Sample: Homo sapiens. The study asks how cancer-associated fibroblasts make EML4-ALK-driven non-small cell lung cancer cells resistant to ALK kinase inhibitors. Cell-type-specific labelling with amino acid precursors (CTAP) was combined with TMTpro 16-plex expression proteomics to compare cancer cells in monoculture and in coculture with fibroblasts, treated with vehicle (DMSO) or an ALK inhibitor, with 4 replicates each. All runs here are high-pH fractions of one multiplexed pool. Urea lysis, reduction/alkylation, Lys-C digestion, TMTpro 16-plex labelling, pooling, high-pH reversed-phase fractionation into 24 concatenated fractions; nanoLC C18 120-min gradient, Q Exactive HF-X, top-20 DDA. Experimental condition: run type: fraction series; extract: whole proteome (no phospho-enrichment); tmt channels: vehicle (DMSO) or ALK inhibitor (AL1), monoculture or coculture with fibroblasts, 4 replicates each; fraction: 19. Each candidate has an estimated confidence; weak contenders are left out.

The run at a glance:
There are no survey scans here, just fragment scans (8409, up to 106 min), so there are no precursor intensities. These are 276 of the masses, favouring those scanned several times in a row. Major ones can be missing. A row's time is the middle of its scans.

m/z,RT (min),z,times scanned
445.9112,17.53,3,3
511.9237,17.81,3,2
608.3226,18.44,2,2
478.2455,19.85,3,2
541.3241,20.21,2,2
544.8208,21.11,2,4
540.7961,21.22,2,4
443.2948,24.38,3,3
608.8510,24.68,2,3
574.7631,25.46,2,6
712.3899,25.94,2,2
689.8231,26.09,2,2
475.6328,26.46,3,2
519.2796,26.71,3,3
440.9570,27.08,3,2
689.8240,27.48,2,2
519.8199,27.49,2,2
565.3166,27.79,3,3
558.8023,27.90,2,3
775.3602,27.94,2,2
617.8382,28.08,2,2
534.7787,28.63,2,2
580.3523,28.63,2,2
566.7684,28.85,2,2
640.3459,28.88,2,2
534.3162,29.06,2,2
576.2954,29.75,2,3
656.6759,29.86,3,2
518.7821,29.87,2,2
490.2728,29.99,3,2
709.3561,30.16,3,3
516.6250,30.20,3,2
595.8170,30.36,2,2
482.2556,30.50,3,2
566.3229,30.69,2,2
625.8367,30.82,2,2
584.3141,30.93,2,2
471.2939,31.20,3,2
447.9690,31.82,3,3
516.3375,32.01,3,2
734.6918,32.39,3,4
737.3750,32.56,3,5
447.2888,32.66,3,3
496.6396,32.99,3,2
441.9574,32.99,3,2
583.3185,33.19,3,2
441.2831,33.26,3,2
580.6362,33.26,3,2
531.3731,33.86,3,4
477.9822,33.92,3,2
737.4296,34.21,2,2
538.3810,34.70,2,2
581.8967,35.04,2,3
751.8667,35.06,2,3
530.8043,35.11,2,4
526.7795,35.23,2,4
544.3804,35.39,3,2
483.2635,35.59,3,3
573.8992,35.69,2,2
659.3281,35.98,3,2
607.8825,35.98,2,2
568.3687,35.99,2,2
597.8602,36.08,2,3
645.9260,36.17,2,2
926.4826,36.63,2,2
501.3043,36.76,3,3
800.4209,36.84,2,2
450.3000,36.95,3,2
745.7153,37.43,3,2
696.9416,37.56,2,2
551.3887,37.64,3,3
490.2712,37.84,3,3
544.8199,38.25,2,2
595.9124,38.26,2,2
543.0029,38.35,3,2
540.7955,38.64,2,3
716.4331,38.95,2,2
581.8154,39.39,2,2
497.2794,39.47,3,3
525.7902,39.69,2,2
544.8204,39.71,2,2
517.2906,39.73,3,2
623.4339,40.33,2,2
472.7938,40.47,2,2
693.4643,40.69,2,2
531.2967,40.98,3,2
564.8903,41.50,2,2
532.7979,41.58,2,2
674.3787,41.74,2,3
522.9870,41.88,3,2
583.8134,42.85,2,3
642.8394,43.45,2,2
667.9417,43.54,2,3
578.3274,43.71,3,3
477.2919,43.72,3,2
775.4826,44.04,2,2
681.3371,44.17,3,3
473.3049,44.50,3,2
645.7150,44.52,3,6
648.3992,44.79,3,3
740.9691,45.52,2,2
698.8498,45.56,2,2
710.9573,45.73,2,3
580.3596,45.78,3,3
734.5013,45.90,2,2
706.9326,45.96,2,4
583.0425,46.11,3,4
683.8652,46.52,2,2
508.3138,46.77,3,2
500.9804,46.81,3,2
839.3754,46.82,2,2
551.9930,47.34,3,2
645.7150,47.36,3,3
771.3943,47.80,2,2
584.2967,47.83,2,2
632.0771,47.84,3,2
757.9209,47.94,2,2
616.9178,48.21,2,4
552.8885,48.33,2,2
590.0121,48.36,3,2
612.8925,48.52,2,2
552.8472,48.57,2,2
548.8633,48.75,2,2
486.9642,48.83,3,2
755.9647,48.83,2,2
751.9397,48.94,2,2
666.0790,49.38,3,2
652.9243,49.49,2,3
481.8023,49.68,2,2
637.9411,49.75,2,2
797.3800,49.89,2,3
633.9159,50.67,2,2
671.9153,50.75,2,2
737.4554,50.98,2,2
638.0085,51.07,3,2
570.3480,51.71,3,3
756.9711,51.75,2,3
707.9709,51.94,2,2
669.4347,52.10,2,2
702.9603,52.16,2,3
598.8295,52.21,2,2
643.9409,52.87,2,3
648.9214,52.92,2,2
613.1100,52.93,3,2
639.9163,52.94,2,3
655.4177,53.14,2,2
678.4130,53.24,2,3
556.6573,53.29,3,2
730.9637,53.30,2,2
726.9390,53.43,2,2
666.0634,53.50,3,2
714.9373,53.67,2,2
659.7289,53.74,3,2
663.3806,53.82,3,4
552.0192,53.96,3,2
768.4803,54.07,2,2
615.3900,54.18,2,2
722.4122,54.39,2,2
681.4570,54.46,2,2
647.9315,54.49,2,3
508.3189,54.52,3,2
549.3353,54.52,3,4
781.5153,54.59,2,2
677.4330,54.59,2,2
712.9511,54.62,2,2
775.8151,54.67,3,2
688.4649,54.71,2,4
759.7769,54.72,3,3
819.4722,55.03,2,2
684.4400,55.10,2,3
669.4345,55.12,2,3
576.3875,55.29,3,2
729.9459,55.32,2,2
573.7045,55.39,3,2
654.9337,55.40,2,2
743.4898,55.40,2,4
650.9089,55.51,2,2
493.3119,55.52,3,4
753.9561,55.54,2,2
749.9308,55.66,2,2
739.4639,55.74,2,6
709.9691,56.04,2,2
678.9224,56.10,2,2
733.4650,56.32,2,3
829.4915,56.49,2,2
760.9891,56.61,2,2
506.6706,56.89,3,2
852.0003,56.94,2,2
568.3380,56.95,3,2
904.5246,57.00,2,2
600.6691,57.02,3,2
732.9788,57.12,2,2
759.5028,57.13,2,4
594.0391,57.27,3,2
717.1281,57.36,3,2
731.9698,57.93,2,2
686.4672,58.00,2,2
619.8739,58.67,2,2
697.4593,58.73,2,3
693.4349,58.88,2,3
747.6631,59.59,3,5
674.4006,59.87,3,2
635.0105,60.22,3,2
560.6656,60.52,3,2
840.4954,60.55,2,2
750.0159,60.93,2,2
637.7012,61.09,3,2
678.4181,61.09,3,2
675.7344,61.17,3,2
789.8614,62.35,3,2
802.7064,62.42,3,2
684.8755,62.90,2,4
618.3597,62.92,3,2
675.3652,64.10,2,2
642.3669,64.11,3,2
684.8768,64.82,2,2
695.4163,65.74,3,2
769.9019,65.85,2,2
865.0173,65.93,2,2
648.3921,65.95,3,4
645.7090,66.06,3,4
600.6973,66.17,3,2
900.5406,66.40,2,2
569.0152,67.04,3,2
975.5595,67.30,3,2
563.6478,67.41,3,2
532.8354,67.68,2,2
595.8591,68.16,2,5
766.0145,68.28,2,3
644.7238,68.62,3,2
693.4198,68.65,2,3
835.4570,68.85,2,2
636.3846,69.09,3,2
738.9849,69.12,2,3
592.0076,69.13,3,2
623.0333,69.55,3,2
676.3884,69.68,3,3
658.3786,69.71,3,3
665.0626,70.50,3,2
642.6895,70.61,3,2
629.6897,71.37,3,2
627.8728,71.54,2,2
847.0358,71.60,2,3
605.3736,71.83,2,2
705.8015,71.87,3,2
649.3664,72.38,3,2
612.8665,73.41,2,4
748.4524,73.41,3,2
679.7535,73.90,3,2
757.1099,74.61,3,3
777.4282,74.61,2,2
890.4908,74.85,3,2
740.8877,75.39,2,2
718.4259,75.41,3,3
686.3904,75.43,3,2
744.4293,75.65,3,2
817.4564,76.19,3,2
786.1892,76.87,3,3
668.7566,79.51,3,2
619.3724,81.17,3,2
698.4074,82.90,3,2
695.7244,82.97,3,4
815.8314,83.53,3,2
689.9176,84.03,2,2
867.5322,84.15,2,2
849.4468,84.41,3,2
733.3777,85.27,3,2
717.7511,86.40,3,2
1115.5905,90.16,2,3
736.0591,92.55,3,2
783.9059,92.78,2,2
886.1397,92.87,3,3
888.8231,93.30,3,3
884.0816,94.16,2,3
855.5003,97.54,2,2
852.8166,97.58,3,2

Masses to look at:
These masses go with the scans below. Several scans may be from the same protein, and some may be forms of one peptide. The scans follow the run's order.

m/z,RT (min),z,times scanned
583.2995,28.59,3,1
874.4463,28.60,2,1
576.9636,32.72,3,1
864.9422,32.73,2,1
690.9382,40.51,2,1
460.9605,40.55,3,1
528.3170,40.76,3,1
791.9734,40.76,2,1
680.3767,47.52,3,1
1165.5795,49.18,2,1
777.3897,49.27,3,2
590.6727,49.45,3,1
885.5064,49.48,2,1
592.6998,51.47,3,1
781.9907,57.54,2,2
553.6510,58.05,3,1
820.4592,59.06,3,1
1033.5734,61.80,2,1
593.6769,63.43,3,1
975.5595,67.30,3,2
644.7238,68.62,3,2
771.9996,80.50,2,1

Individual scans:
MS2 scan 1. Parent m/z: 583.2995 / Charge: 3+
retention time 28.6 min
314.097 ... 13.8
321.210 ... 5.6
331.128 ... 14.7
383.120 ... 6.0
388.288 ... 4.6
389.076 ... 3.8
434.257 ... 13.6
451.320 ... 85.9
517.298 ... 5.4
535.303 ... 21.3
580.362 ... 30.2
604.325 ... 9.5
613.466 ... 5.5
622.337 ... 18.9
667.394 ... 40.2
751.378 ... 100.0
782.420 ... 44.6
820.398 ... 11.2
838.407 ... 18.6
Interpreted peaks: y1 451.320, y2 580.362, y3 667.394, y4 782.420, b1 434.257, b2 535.303, b3 622.337, b4 751.378, b5 838.407, b2-H2O 517.298, b3-H2O 604.325, b5-H2O 820.398
Candidate: (tmtpro)-ETSESQDSEK(tmtpro)
Estimated confidence: almost certain, 99%
Protein: Small ribosomal subunit protein mS31 (MRPS31, Q92665)

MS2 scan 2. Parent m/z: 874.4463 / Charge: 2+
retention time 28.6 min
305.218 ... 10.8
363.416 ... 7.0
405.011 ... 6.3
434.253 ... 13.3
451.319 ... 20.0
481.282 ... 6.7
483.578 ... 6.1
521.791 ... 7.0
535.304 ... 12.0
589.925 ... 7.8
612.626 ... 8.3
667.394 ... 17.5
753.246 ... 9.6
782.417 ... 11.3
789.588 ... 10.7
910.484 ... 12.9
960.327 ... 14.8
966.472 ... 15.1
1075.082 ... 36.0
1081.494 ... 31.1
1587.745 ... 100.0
The same neutral mass as scan 1, at another charge and at about the same time. The peaks in common include that scan's b1, b2, y1, y3 and y4.
Interpreted peaks: y1 451.319, y3 667.394, y4 782.417, y5 910.484, b1 434.253, b2 535.304, b6 966.472, b7 1081.494
Candidate: (tmtpro)-ETSESQDSEK(tmtpro)
Estimated confidence: almost certain, 99%
Protein: Small ribosomal subunit protein mS31 (MRPS31, Q92665)

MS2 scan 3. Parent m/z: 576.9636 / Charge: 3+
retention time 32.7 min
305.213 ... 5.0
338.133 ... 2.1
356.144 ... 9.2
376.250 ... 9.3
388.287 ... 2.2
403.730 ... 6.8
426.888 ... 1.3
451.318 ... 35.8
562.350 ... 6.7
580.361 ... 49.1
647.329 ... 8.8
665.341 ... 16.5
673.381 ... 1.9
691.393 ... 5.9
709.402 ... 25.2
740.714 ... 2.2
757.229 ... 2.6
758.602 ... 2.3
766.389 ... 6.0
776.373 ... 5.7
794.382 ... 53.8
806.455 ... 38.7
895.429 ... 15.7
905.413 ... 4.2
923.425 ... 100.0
Interpreted peaks: y1 451.318, y2 580.361, y3 709.402, y4 806.455, y4^2+ 403.730, b1 376.250, b4 665.341, b5 794.382, b6 923.425, y2-H2O 562.350, y3-H2O 691.393, b4-H2O 647.329, b5-H2O 776.373, b6-H2O 905.413, a5 766.389, a6 895.429, int. EEP-H2O 338.133, int. EEP 356.144, intact tag 305.213
Candidate: (tmtpro)-ASDSEEPEEK(tmtpro)
Estimated confidence: almost certain, 99%
Protein: Endoplasmic reticulum junction formation protein lunapark (LNPK, Q9C0E8)

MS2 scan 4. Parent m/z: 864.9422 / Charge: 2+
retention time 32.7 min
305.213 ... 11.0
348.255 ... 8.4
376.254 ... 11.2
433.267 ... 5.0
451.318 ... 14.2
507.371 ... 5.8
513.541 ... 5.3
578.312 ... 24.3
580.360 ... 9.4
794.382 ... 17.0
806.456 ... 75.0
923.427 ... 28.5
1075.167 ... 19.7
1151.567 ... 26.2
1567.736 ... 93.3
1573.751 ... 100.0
Same neutral mass as scan 3, in a different charge state and at about the same time. Recurring here: scan 3's b1, b5, b6, y1, y2 and y4.
Interpreted peaks: y1 451.318, y2 580.360, y4 806.456, y7 1151.567, b1 376.254, b3 578.312, b5 794.382, b6 923.427, a1 348.255, intact tag 305.213
Candidate: (tmtpro)-ASDSEEPEEK(tmtpro)
Estimated confidence: almost certain, 99%
Protein: Endoplasmic reticulum junction formation protein lunapark (LNPK, Q9C0E8)

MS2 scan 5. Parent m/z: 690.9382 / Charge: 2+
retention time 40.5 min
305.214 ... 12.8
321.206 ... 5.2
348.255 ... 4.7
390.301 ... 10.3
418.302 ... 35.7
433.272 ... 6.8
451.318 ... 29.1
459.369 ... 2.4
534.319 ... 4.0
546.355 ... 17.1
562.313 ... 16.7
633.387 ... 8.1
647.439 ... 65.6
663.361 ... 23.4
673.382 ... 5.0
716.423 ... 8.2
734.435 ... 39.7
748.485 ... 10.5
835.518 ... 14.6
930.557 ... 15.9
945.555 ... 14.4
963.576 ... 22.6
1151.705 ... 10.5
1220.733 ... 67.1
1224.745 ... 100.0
Interpreted peaks: y1 451.318, y3 647.439, y4 748.485, y5 835.518, y6 963.576, b1 418.302, b2 546.355, b3 633.387, b4 734.435, b6 930.557, b4-H2O 716.423, a1 390.301, intact tag 305.214
Candidate: (tmtpro)-IQSTPVK(tmtpro)
Estimated confidence: almost certain, 99%
Protein: Ras-related protein Rab-1A (RAB1A, P62820)

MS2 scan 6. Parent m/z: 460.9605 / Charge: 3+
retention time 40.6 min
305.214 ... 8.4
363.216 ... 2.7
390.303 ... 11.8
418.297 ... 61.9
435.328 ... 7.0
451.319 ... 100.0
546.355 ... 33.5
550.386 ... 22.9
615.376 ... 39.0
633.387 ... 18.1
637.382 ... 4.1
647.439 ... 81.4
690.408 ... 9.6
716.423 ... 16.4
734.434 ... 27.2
Same neutral mass as scan 5, at another charge and at about the same time. Shared peaks include that scan's b1, b2, b3, b4, y1 and y3.
Interpreted peaks: y1 451.319, y2 550.386, y3 647.439, b1 418.297, b2 546.355, b3 633.387, b4 734.434, b3-H2O 615.376, b4-H2O 716.423, a1 390.303, intact tag 305.214
Candidate: (tmtpro)-IQSTPVK(tmtpro)
Estimated confidence: almost certain, 99%
Protein: Ras-related protein Rab-1A (RAB1A, P62820)

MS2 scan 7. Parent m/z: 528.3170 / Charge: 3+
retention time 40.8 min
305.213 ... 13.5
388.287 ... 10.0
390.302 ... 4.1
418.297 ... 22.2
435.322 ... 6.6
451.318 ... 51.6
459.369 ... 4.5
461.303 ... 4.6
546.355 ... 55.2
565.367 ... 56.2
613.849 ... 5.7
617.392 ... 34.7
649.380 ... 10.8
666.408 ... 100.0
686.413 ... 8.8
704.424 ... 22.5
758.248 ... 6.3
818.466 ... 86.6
Interpreted peaks: y1 451.318, y3 666.408, b1 418.297, b2 546.355, b3 617.392, b4 704.424, b5 818.466, y3-NH3 649.380, b4-H2O 686.413, a1 390.302, intact tag 305.213
Candidate: (tmtpro)-LQASNVTNK(tmtpro)
Estimated confidence: almost certain, 99%
Protein: RNA-binding protein Raly (RALY, Q9UKM9)

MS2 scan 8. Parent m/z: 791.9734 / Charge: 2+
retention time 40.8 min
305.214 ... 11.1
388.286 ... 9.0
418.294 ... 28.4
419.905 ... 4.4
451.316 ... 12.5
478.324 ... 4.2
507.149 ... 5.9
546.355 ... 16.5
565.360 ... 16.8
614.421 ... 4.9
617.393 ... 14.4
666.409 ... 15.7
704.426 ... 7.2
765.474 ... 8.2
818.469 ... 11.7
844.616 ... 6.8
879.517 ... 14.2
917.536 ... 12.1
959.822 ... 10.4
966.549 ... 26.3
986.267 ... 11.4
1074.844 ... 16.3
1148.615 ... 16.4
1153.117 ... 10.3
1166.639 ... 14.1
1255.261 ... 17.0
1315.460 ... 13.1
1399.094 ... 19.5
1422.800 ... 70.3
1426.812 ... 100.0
The same neutral mass as scan 7, at another charge and at about the same time. Shared peaks include scan 7's b1, b2, b3, b4, b5, y1 and y3.
Interpreted peaks: y1 451.316, y2 565.360, y3 666.409, y4 765.474, y5 879.517, y6 966.549, b1 418.294, b2 546.355, b3 617.393, b4 704.426, b5 818.469, b6 917.536, y8-NH3 1148.615, intact tag 305.214
Candidate: (tmtpro)-LQASNVTNK(tmtpro)
Estimated confidence: almost certain, 99%
Protein: RNA-binding protein Raly (RALY, Q9UKM9)

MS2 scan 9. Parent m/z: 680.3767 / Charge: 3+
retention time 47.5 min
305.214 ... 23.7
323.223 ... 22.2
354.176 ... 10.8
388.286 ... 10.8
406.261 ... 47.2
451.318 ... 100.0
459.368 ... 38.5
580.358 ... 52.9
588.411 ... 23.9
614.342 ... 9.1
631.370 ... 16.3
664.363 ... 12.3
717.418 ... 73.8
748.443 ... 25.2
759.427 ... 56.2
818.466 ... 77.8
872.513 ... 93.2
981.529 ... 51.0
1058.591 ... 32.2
Interpreted peaks: y1 451.318, y2 580.358, y3 717.418, y4 818.466, y5 981.529, b1 406.261, b3 631.370, b4 759.427, b5 872.513, b6 1058.591, b3-NH3 614.342, int. PQQ 354.176, intact tag 305.214
Candidate: (tmtpro)-TPQQLWYTHEK(tmtpro)
Estimated confidence: almost certain, 99%
Protein: Nucleolar transcription factor 1 (UBTF, P17480)

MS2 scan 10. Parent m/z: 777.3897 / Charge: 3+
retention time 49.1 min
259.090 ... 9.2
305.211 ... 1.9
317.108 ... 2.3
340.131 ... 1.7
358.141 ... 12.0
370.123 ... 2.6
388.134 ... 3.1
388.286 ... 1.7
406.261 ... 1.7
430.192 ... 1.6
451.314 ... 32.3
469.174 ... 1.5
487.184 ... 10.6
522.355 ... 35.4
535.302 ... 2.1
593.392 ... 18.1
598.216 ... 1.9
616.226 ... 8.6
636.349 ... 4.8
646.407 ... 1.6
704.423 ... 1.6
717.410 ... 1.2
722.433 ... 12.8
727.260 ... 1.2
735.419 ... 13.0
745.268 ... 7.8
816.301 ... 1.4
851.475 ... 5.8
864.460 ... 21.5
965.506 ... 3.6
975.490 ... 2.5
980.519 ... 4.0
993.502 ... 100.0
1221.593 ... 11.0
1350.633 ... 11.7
Interpreted peaks: y1 451.314, y2 522.355, y3 593.392, y4 722.433, y5 851.475, y6 980.519, b1 406.261, b2 535.302, b3 636.349, b4 735.419, b5 864.460, b6 993.502, b8 1221.593, b9 1350.633, y4-H2O 704.423, b4-H2O 717.410, b6-H2O 975.490, a6 965.506, int. EE 259.090, int. EPM-H2O 340.131, int. EPM 358.141, int. EEE-H2O 370.123, int. EEE 388.134, int. EEPM 487.184, int. PMEEE 616.226, int. PMEEEE 745.268, intact tag 305.211
Candidate: (tmtpro)-TETVEEPMEEEEAAK(tmtpro)
Estimated confidence: almost certain, 99%
Protein: Endoplasmin (HSP90B1, P14625)

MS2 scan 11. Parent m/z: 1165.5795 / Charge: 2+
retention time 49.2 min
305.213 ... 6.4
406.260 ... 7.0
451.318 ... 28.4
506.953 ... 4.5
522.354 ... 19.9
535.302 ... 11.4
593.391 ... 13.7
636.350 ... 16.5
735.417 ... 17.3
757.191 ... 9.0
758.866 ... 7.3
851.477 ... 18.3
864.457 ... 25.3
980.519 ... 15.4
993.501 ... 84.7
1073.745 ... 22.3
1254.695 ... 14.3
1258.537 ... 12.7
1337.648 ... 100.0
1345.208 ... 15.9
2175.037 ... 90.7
The same neutral mass as scan 10, in a different charge state and at about the same time. The peaks in common include that scan's b4, b5, b6, y1, y2, y3, y5 and y6.
Interpreted peaks: y1 451.318, y2 522.354, y3 593.391, y5 851.477, y6 980.519, y9 1337.648, b1 406.260, b2 535.302, b3 636.350, b4 735.417, b5 864.457, b6 993.501, intact tag 305.213
Candidate: (tmtpro)-TETVEEPMEEEEAAK(tmtpro)
Estimated confidence: almost certain, 99%
Protein: Endoplasmin (HSP90B1, P14625)

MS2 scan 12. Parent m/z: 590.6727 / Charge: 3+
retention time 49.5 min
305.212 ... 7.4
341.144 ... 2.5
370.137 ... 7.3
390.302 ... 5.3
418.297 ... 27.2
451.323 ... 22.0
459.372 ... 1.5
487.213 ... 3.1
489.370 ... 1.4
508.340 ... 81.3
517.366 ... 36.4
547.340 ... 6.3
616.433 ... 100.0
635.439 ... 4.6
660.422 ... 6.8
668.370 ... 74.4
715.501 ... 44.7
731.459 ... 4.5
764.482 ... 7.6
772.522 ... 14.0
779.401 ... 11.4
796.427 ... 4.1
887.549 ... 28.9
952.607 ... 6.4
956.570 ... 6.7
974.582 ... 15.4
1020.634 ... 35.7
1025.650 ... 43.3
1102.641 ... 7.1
Interpreted peaks: y1 451.323, y2 508.340, y3 668.370, y4 796.427, b1 418.297, b2 517.366, b3 616.433, b4 715.501, b5 772.522, b6 887.549, b7 974.582, b8 1102.641, y4-NH3 779.401, b7-H2O 956.570, a1 390.302, a2 489.370, intact tag 305.212
Candidate: (tmtpro)-IVVVGDSQC(cam)GK(tmtpro)
Estimated confidence: almost certain, 99%
Protein: Rho-related GTP-binding protein RhoE (RND3, P61587)

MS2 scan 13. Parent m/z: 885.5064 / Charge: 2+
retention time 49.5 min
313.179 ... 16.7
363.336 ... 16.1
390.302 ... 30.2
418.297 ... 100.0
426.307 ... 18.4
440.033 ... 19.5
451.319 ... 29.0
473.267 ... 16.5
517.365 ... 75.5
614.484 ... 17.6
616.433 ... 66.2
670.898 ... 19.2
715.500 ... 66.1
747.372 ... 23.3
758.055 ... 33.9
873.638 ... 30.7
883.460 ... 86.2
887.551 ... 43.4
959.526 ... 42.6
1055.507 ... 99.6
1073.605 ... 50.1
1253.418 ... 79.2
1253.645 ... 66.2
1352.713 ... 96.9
The same neutral mass as scan 12, at another charge and at about the same time. Recurring here: that scan's b1, b2, b3, b4, b6 and y1.
Interpreted peaks: y1 451.319, y5 883.460, y7 1055.507, y9 1253.645, y10 1352.713, b1 418.297, b2 517.365, b3 616.433, b4 715.500, b6 887.551, a1 390.302
Candidate: (tmtpro)-IVVVGDSQC(cam)GK(tmtpro)
Estimated confidence: almost certain, 99%
Protein: Rho-related GTP-binding protein RhoE (RND3, P61587)

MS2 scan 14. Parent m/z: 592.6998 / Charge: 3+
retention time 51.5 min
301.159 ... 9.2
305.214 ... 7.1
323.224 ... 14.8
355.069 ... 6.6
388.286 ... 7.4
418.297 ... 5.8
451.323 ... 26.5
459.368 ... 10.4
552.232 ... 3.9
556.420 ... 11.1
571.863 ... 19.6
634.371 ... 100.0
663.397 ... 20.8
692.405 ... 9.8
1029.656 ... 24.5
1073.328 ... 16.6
Interpreted peaks: y1 451.323, y3 663.397, y7^2+ 571.863, b1 418.297, b3 634.371, intact tag 305.214
Candidate: (tmtpro)-LTDIRPIPDK(tmtpro)
Estimated confidence: almost certain, 99%
Protein: Syndetin (VPS50, Q96JG6)

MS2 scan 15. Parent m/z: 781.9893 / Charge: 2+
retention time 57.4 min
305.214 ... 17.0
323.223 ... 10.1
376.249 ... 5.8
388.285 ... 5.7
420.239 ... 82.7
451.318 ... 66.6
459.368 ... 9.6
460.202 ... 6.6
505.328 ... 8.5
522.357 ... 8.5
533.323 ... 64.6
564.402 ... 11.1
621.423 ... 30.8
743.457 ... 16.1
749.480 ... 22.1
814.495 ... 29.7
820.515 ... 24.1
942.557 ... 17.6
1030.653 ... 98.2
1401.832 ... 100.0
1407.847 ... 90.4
Interpreted peaks: y1 451.318, y2 564.402, y3 621.423, y4 749.480, y5 820.515, y7 1030.653, b1 420.239, b2 533.323, b4 743.457, b5 814.495, b6 942.557, a2 505.328, intact tag 305.214
Candidate: (tmtpro)-DLPLAQGIK(tmtpro)
Estimated confidence: almost certain, 99%
Protein: Alpha-aminoadipic semialdehyde dehydrogenase (ALDH7A1, P49419)

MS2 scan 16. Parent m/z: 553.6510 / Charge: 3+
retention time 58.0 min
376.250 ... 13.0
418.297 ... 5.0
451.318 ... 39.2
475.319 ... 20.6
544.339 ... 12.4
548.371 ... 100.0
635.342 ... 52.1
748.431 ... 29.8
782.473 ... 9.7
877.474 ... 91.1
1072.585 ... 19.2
Interpreted peaks: y1 451.318, y2 548.371, y4 782.473, b1 376.250, b2 475.319, b3 635.342, b4 748.431, b5 877.474
Candidate: (tmtpro)-AVC(cam)LEFSPK(tmtpro)
Estimated confidence: almost certain, 99%
Protein: Eukaryotic translation initiation factor 2A (EIF2A, Q9BY44)

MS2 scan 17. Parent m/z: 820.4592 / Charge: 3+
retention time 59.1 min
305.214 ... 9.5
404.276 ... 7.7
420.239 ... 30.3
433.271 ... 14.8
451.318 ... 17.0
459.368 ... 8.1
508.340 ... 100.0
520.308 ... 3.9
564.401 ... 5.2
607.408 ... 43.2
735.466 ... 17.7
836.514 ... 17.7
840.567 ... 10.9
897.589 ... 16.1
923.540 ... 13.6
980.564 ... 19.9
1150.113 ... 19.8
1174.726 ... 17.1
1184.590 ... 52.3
Interpreted peaks: y1 451.318, y2 508.340, y3 607.408, y4 735.466, y5 836.514, y6 923.540, y7 980.564, b1 420.239, intact tag 305.214
Candidate: (tmtpro)-DERVNLLSFTGSTQVGK(tmtpro)
Estimated confidence: almost certain, 99%
Protein: Alpha-aminoadipic semialdehyde dehydrogenase (ALDH7A1, P49419)

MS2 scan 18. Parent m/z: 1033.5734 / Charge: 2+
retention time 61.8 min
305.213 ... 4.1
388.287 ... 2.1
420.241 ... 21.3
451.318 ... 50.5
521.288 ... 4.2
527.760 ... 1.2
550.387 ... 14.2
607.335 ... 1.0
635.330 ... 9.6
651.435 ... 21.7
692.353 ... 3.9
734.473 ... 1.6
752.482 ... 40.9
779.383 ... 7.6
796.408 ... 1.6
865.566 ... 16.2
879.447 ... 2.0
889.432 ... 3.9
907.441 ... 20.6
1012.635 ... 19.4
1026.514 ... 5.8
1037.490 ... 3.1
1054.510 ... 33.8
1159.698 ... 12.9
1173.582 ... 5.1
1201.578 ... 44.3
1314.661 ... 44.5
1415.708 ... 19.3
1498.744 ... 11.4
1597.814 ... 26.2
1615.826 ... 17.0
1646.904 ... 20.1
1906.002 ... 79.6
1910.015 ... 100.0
Interpreted peaks: y1 451.318, y2 550.387, y3 651.435, y4 752.482, y5 865.566, y6 1012.635, y7 1159.698, y12 1646.904, b1 420.241, b2 521.288, b3 635.330, b4 692.353, b5 779.383, b6 907.441, b7 1054.510, b8 1201.578, b9 1314.661, b10 1415.708, b12 1615.826, y4-H2O 734.473, b6-H2O 889.432, b7-NH3 1037.490, b11-H2O 1498.744, b12-H2O 1597.814, a3 607.335, a6 879.447, a7 1026.514, a8 1173.582, intact tag 305.213
Candidate: (tmtpro)-DTNGSQFFITTVK(tmtpro)
Estimated confidence: almost certain, 99%
Protein: Peptidyl-prolyl cis-trans isomerase B (PPIB, P23284)

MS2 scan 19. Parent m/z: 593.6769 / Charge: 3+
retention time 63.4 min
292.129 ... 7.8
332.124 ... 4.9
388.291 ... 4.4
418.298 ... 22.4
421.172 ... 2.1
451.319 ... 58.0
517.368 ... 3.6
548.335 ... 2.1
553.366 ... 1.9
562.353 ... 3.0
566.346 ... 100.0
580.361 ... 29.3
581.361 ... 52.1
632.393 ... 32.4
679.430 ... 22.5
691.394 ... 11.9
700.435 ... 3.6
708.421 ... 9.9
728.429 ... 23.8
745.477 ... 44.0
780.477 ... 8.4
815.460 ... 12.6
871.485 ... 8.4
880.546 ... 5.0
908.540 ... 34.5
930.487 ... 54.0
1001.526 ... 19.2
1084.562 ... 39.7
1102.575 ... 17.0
Interpreted peaks: y1 451.319, y2 580.361, y3 708.421, y4 871.485, b1 418.298, b2 517.368, b3 632.393, b4 745.477, b5 908.540, y2-H2O 562.353, y3-NH3 691.394, a5 880.546, int. YQ 292.129, int. YQE 421.172
Candidate: (tmtpro)-LVDLYYQEK(tmtpro)
Estimated confidence: almost certain, 99%
Protein: Superkiller complex protein 3 (SKIC3, Q6PGP7)
Likely also present: (tmtpro)-LYFSDATLDK(tmtpro), charge 3, m/z 594.34; its peaks: y2 566.346, b2 581.361, y3 679.430, b3 728.429, y4 780.477, b4 815.460, b5 930.487, b6 1001.526, b7 1102.575

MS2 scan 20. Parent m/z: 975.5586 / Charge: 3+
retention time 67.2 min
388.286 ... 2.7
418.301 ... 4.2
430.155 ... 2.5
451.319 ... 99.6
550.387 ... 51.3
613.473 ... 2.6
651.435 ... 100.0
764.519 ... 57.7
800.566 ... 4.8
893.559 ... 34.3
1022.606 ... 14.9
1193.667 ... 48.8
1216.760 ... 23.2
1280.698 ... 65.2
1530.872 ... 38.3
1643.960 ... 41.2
Interpreted peaks: y1 451.319, y2 550.387, y3 651.435, y4 764.519, y5 893.559, y6 1022.606, y8 1193.667, y9 1280.698, b1 418.301, b4 800.566, b8 1216.760, b11 1530.872, b12 1643.960, int. DENA 430.155
Candidate: (tmtpro)-IRLISLTDENALSGNEELTVK(tmtpro) as its M+1 isotope
Estimated confidence: almost certain, 98%
Protein: Endoplasmin (HSP90B1, P14625)

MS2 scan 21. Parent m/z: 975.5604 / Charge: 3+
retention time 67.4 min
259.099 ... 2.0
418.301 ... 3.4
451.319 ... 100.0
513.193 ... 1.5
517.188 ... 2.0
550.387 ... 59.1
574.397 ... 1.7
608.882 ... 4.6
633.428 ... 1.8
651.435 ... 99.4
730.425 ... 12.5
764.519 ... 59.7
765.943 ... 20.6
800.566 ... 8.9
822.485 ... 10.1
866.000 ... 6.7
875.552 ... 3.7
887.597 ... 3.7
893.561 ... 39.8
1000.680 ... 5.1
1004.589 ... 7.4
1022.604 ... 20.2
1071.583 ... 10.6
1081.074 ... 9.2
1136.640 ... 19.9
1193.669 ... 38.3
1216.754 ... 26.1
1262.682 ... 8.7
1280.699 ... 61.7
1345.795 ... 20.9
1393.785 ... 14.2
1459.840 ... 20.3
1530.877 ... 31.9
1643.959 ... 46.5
Interpreted peaks: y1 451.319, y2 550.387, y3 651.435, y4 764.519, y5 893.561, y6 1022.604, y7 1136.640, y8 1193.669, y9 1280.699, y10 1393.785, b1 418.301, b2 574.397, b4 800.566, b5 887.597, b6 1000.680, b8 1216.754, b8^2+ 608.882, b9 1345.795, b10 1459.840, b10^2+ 730.425, b11 1530.877, b11^2+ 765.943, b12 1643.959, b12^2+ 822.485, b13^2+ 866.000, y3-H2O 633.428, y5-H2O 875.552, y6-H2O 1004.589, y9-H2O 1262.682
Candidate: (tmtpro)-IRLISLTDENALSGNEELTVK(tmtpro) as its M+1 isotope
Estimated confidence: almost certain, 99%
Protein: Endoplasmin (HSP90B1, P14625)

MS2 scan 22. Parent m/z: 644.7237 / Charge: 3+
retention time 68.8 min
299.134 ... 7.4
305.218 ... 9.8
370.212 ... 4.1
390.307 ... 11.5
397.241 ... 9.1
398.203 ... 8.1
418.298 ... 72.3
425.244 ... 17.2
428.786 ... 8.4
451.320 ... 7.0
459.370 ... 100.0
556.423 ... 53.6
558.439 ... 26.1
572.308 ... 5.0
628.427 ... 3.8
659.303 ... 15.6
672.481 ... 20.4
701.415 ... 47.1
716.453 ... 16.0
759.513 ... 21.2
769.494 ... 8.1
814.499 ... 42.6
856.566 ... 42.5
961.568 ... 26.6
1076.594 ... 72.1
Interpreted peaks: nothing assigned
Candidate: no reliable match

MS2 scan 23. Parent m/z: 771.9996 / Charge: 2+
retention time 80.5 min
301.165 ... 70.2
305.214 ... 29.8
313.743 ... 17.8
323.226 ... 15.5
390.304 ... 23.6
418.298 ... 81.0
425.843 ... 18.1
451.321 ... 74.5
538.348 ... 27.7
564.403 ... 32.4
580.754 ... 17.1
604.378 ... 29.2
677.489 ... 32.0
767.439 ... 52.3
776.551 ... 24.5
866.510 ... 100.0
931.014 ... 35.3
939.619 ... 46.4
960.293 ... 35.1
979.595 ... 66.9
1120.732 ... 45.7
Interpreted peaks: y1 451.321, y2 564.403, y3 677.489, y4 776.551, y5 939.619, b1 418.298, b2 604.378, b3 767.439, b4 866.510, b5 979.595, a1 390.304, intact tag 305.214
Candidate: (tmtpro)-LWYVLLK(tmtpro)
Estimated confidence: almost certain, 99%
Protein: Large ribosomal subunit protein uL29m (MRPL47, Q9HD33)

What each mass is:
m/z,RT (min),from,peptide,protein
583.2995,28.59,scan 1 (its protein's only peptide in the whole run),(tmtpro)-ETSESQDSEK(tmtpro),MRPS31 (rests on one peptide)
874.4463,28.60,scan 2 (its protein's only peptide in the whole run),(tmtpro)-ETSESQDSEK(tmtpro),MRPS31 (rests on one peptide)
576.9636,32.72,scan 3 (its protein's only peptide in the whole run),(tmtpro)-ASDSEEPEEK(tmtpro),LNPK (rests on one peptide)
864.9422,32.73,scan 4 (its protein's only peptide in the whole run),(tmtpro)-ASDSEEPEEK(tmtpro),LNPK (rests on one peptide)
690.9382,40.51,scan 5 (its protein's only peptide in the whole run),(tmtpro)-IQSTPVK(tmtpro),RAB1A (rests on one peptide)
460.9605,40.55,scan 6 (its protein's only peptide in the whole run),(tmtpro)-IQSTPVK(tmtpro),RAB1A (rests on one peptide)
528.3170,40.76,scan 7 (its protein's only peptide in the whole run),(tmtpro)-LQASNVTNK(tmtpro),RALY (rests on one peptide)
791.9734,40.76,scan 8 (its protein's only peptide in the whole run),(tmtpro)-LQASNVTNK(tmtpro),RALY (rests on one peptide)
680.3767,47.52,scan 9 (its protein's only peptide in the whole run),(tmtpro)-TPQQLWYTHEK(tmtpro),UBTF (rests on one peptide)
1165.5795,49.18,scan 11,(tmtpro)-TETVEEPMEEEEAAK(tmtpro),HSP90B1
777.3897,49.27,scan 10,(tmtpro)-TETVEEPMEEEEAAK(tmtpro),HSP90B1
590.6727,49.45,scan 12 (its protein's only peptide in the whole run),(tmtpro)-IVVVGDSQC(cam)GK(tmtpro),RND3 (rests on one peptide)
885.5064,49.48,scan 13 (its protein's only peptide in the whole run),(tmtpro)-IVVVGDSQC(cam)GK(tmtpro),RND3 (rests on one peptide)
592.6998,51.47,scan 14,(tmtpro)-LTDIRPIPDK(tmtpro),VPS50
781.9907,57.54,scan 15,(tmtpro)-DLPLAQGIK(tmtpro),ALDH7A1
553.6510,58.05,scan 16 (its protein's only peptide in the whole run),(tmtpro)-AVC(cam)LEFSPK(tmtpro),EIF2A (rests on one peptide)
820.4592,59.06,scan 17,(tmtpro)-DERVNLLSFTGSTQVGK(tmtpro),ALDH7A1
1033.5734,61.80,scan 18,(tmtpro)-DTNGSQFFITTVK(tmtpro),PPIB
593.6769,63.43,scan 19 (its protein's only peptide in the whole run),(tmtpro)-LVDLYYQEK(tmtpro),SKIC3 (rests on one peptide)
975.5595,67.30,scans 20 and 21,(tmtpro)-IRLISLTDENALSGNEELTVK(tmtpro) as its M+1 isotope,HSP90B1
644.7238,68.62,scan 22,unknown,-
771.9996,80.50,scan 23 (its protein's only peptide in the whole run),(tmtpro)-LWYVLLK(tmtpro),MRPL47 (rests on one peptide)

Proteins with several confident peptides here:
- Scans 10, 11, 20 and 21: 2 peptides of Endoplasmin (HSP90B1, P14625). These scans cover residues 115-135 and 286-300 of its 803 residues.
- Scans 15 and 17: 2 peptides of Alpha-aminoadipic semialdehyde dehydrogenase (ALDH7A1, P49419). These scans cover residues 264-280 and 529-537 of its 539 residues.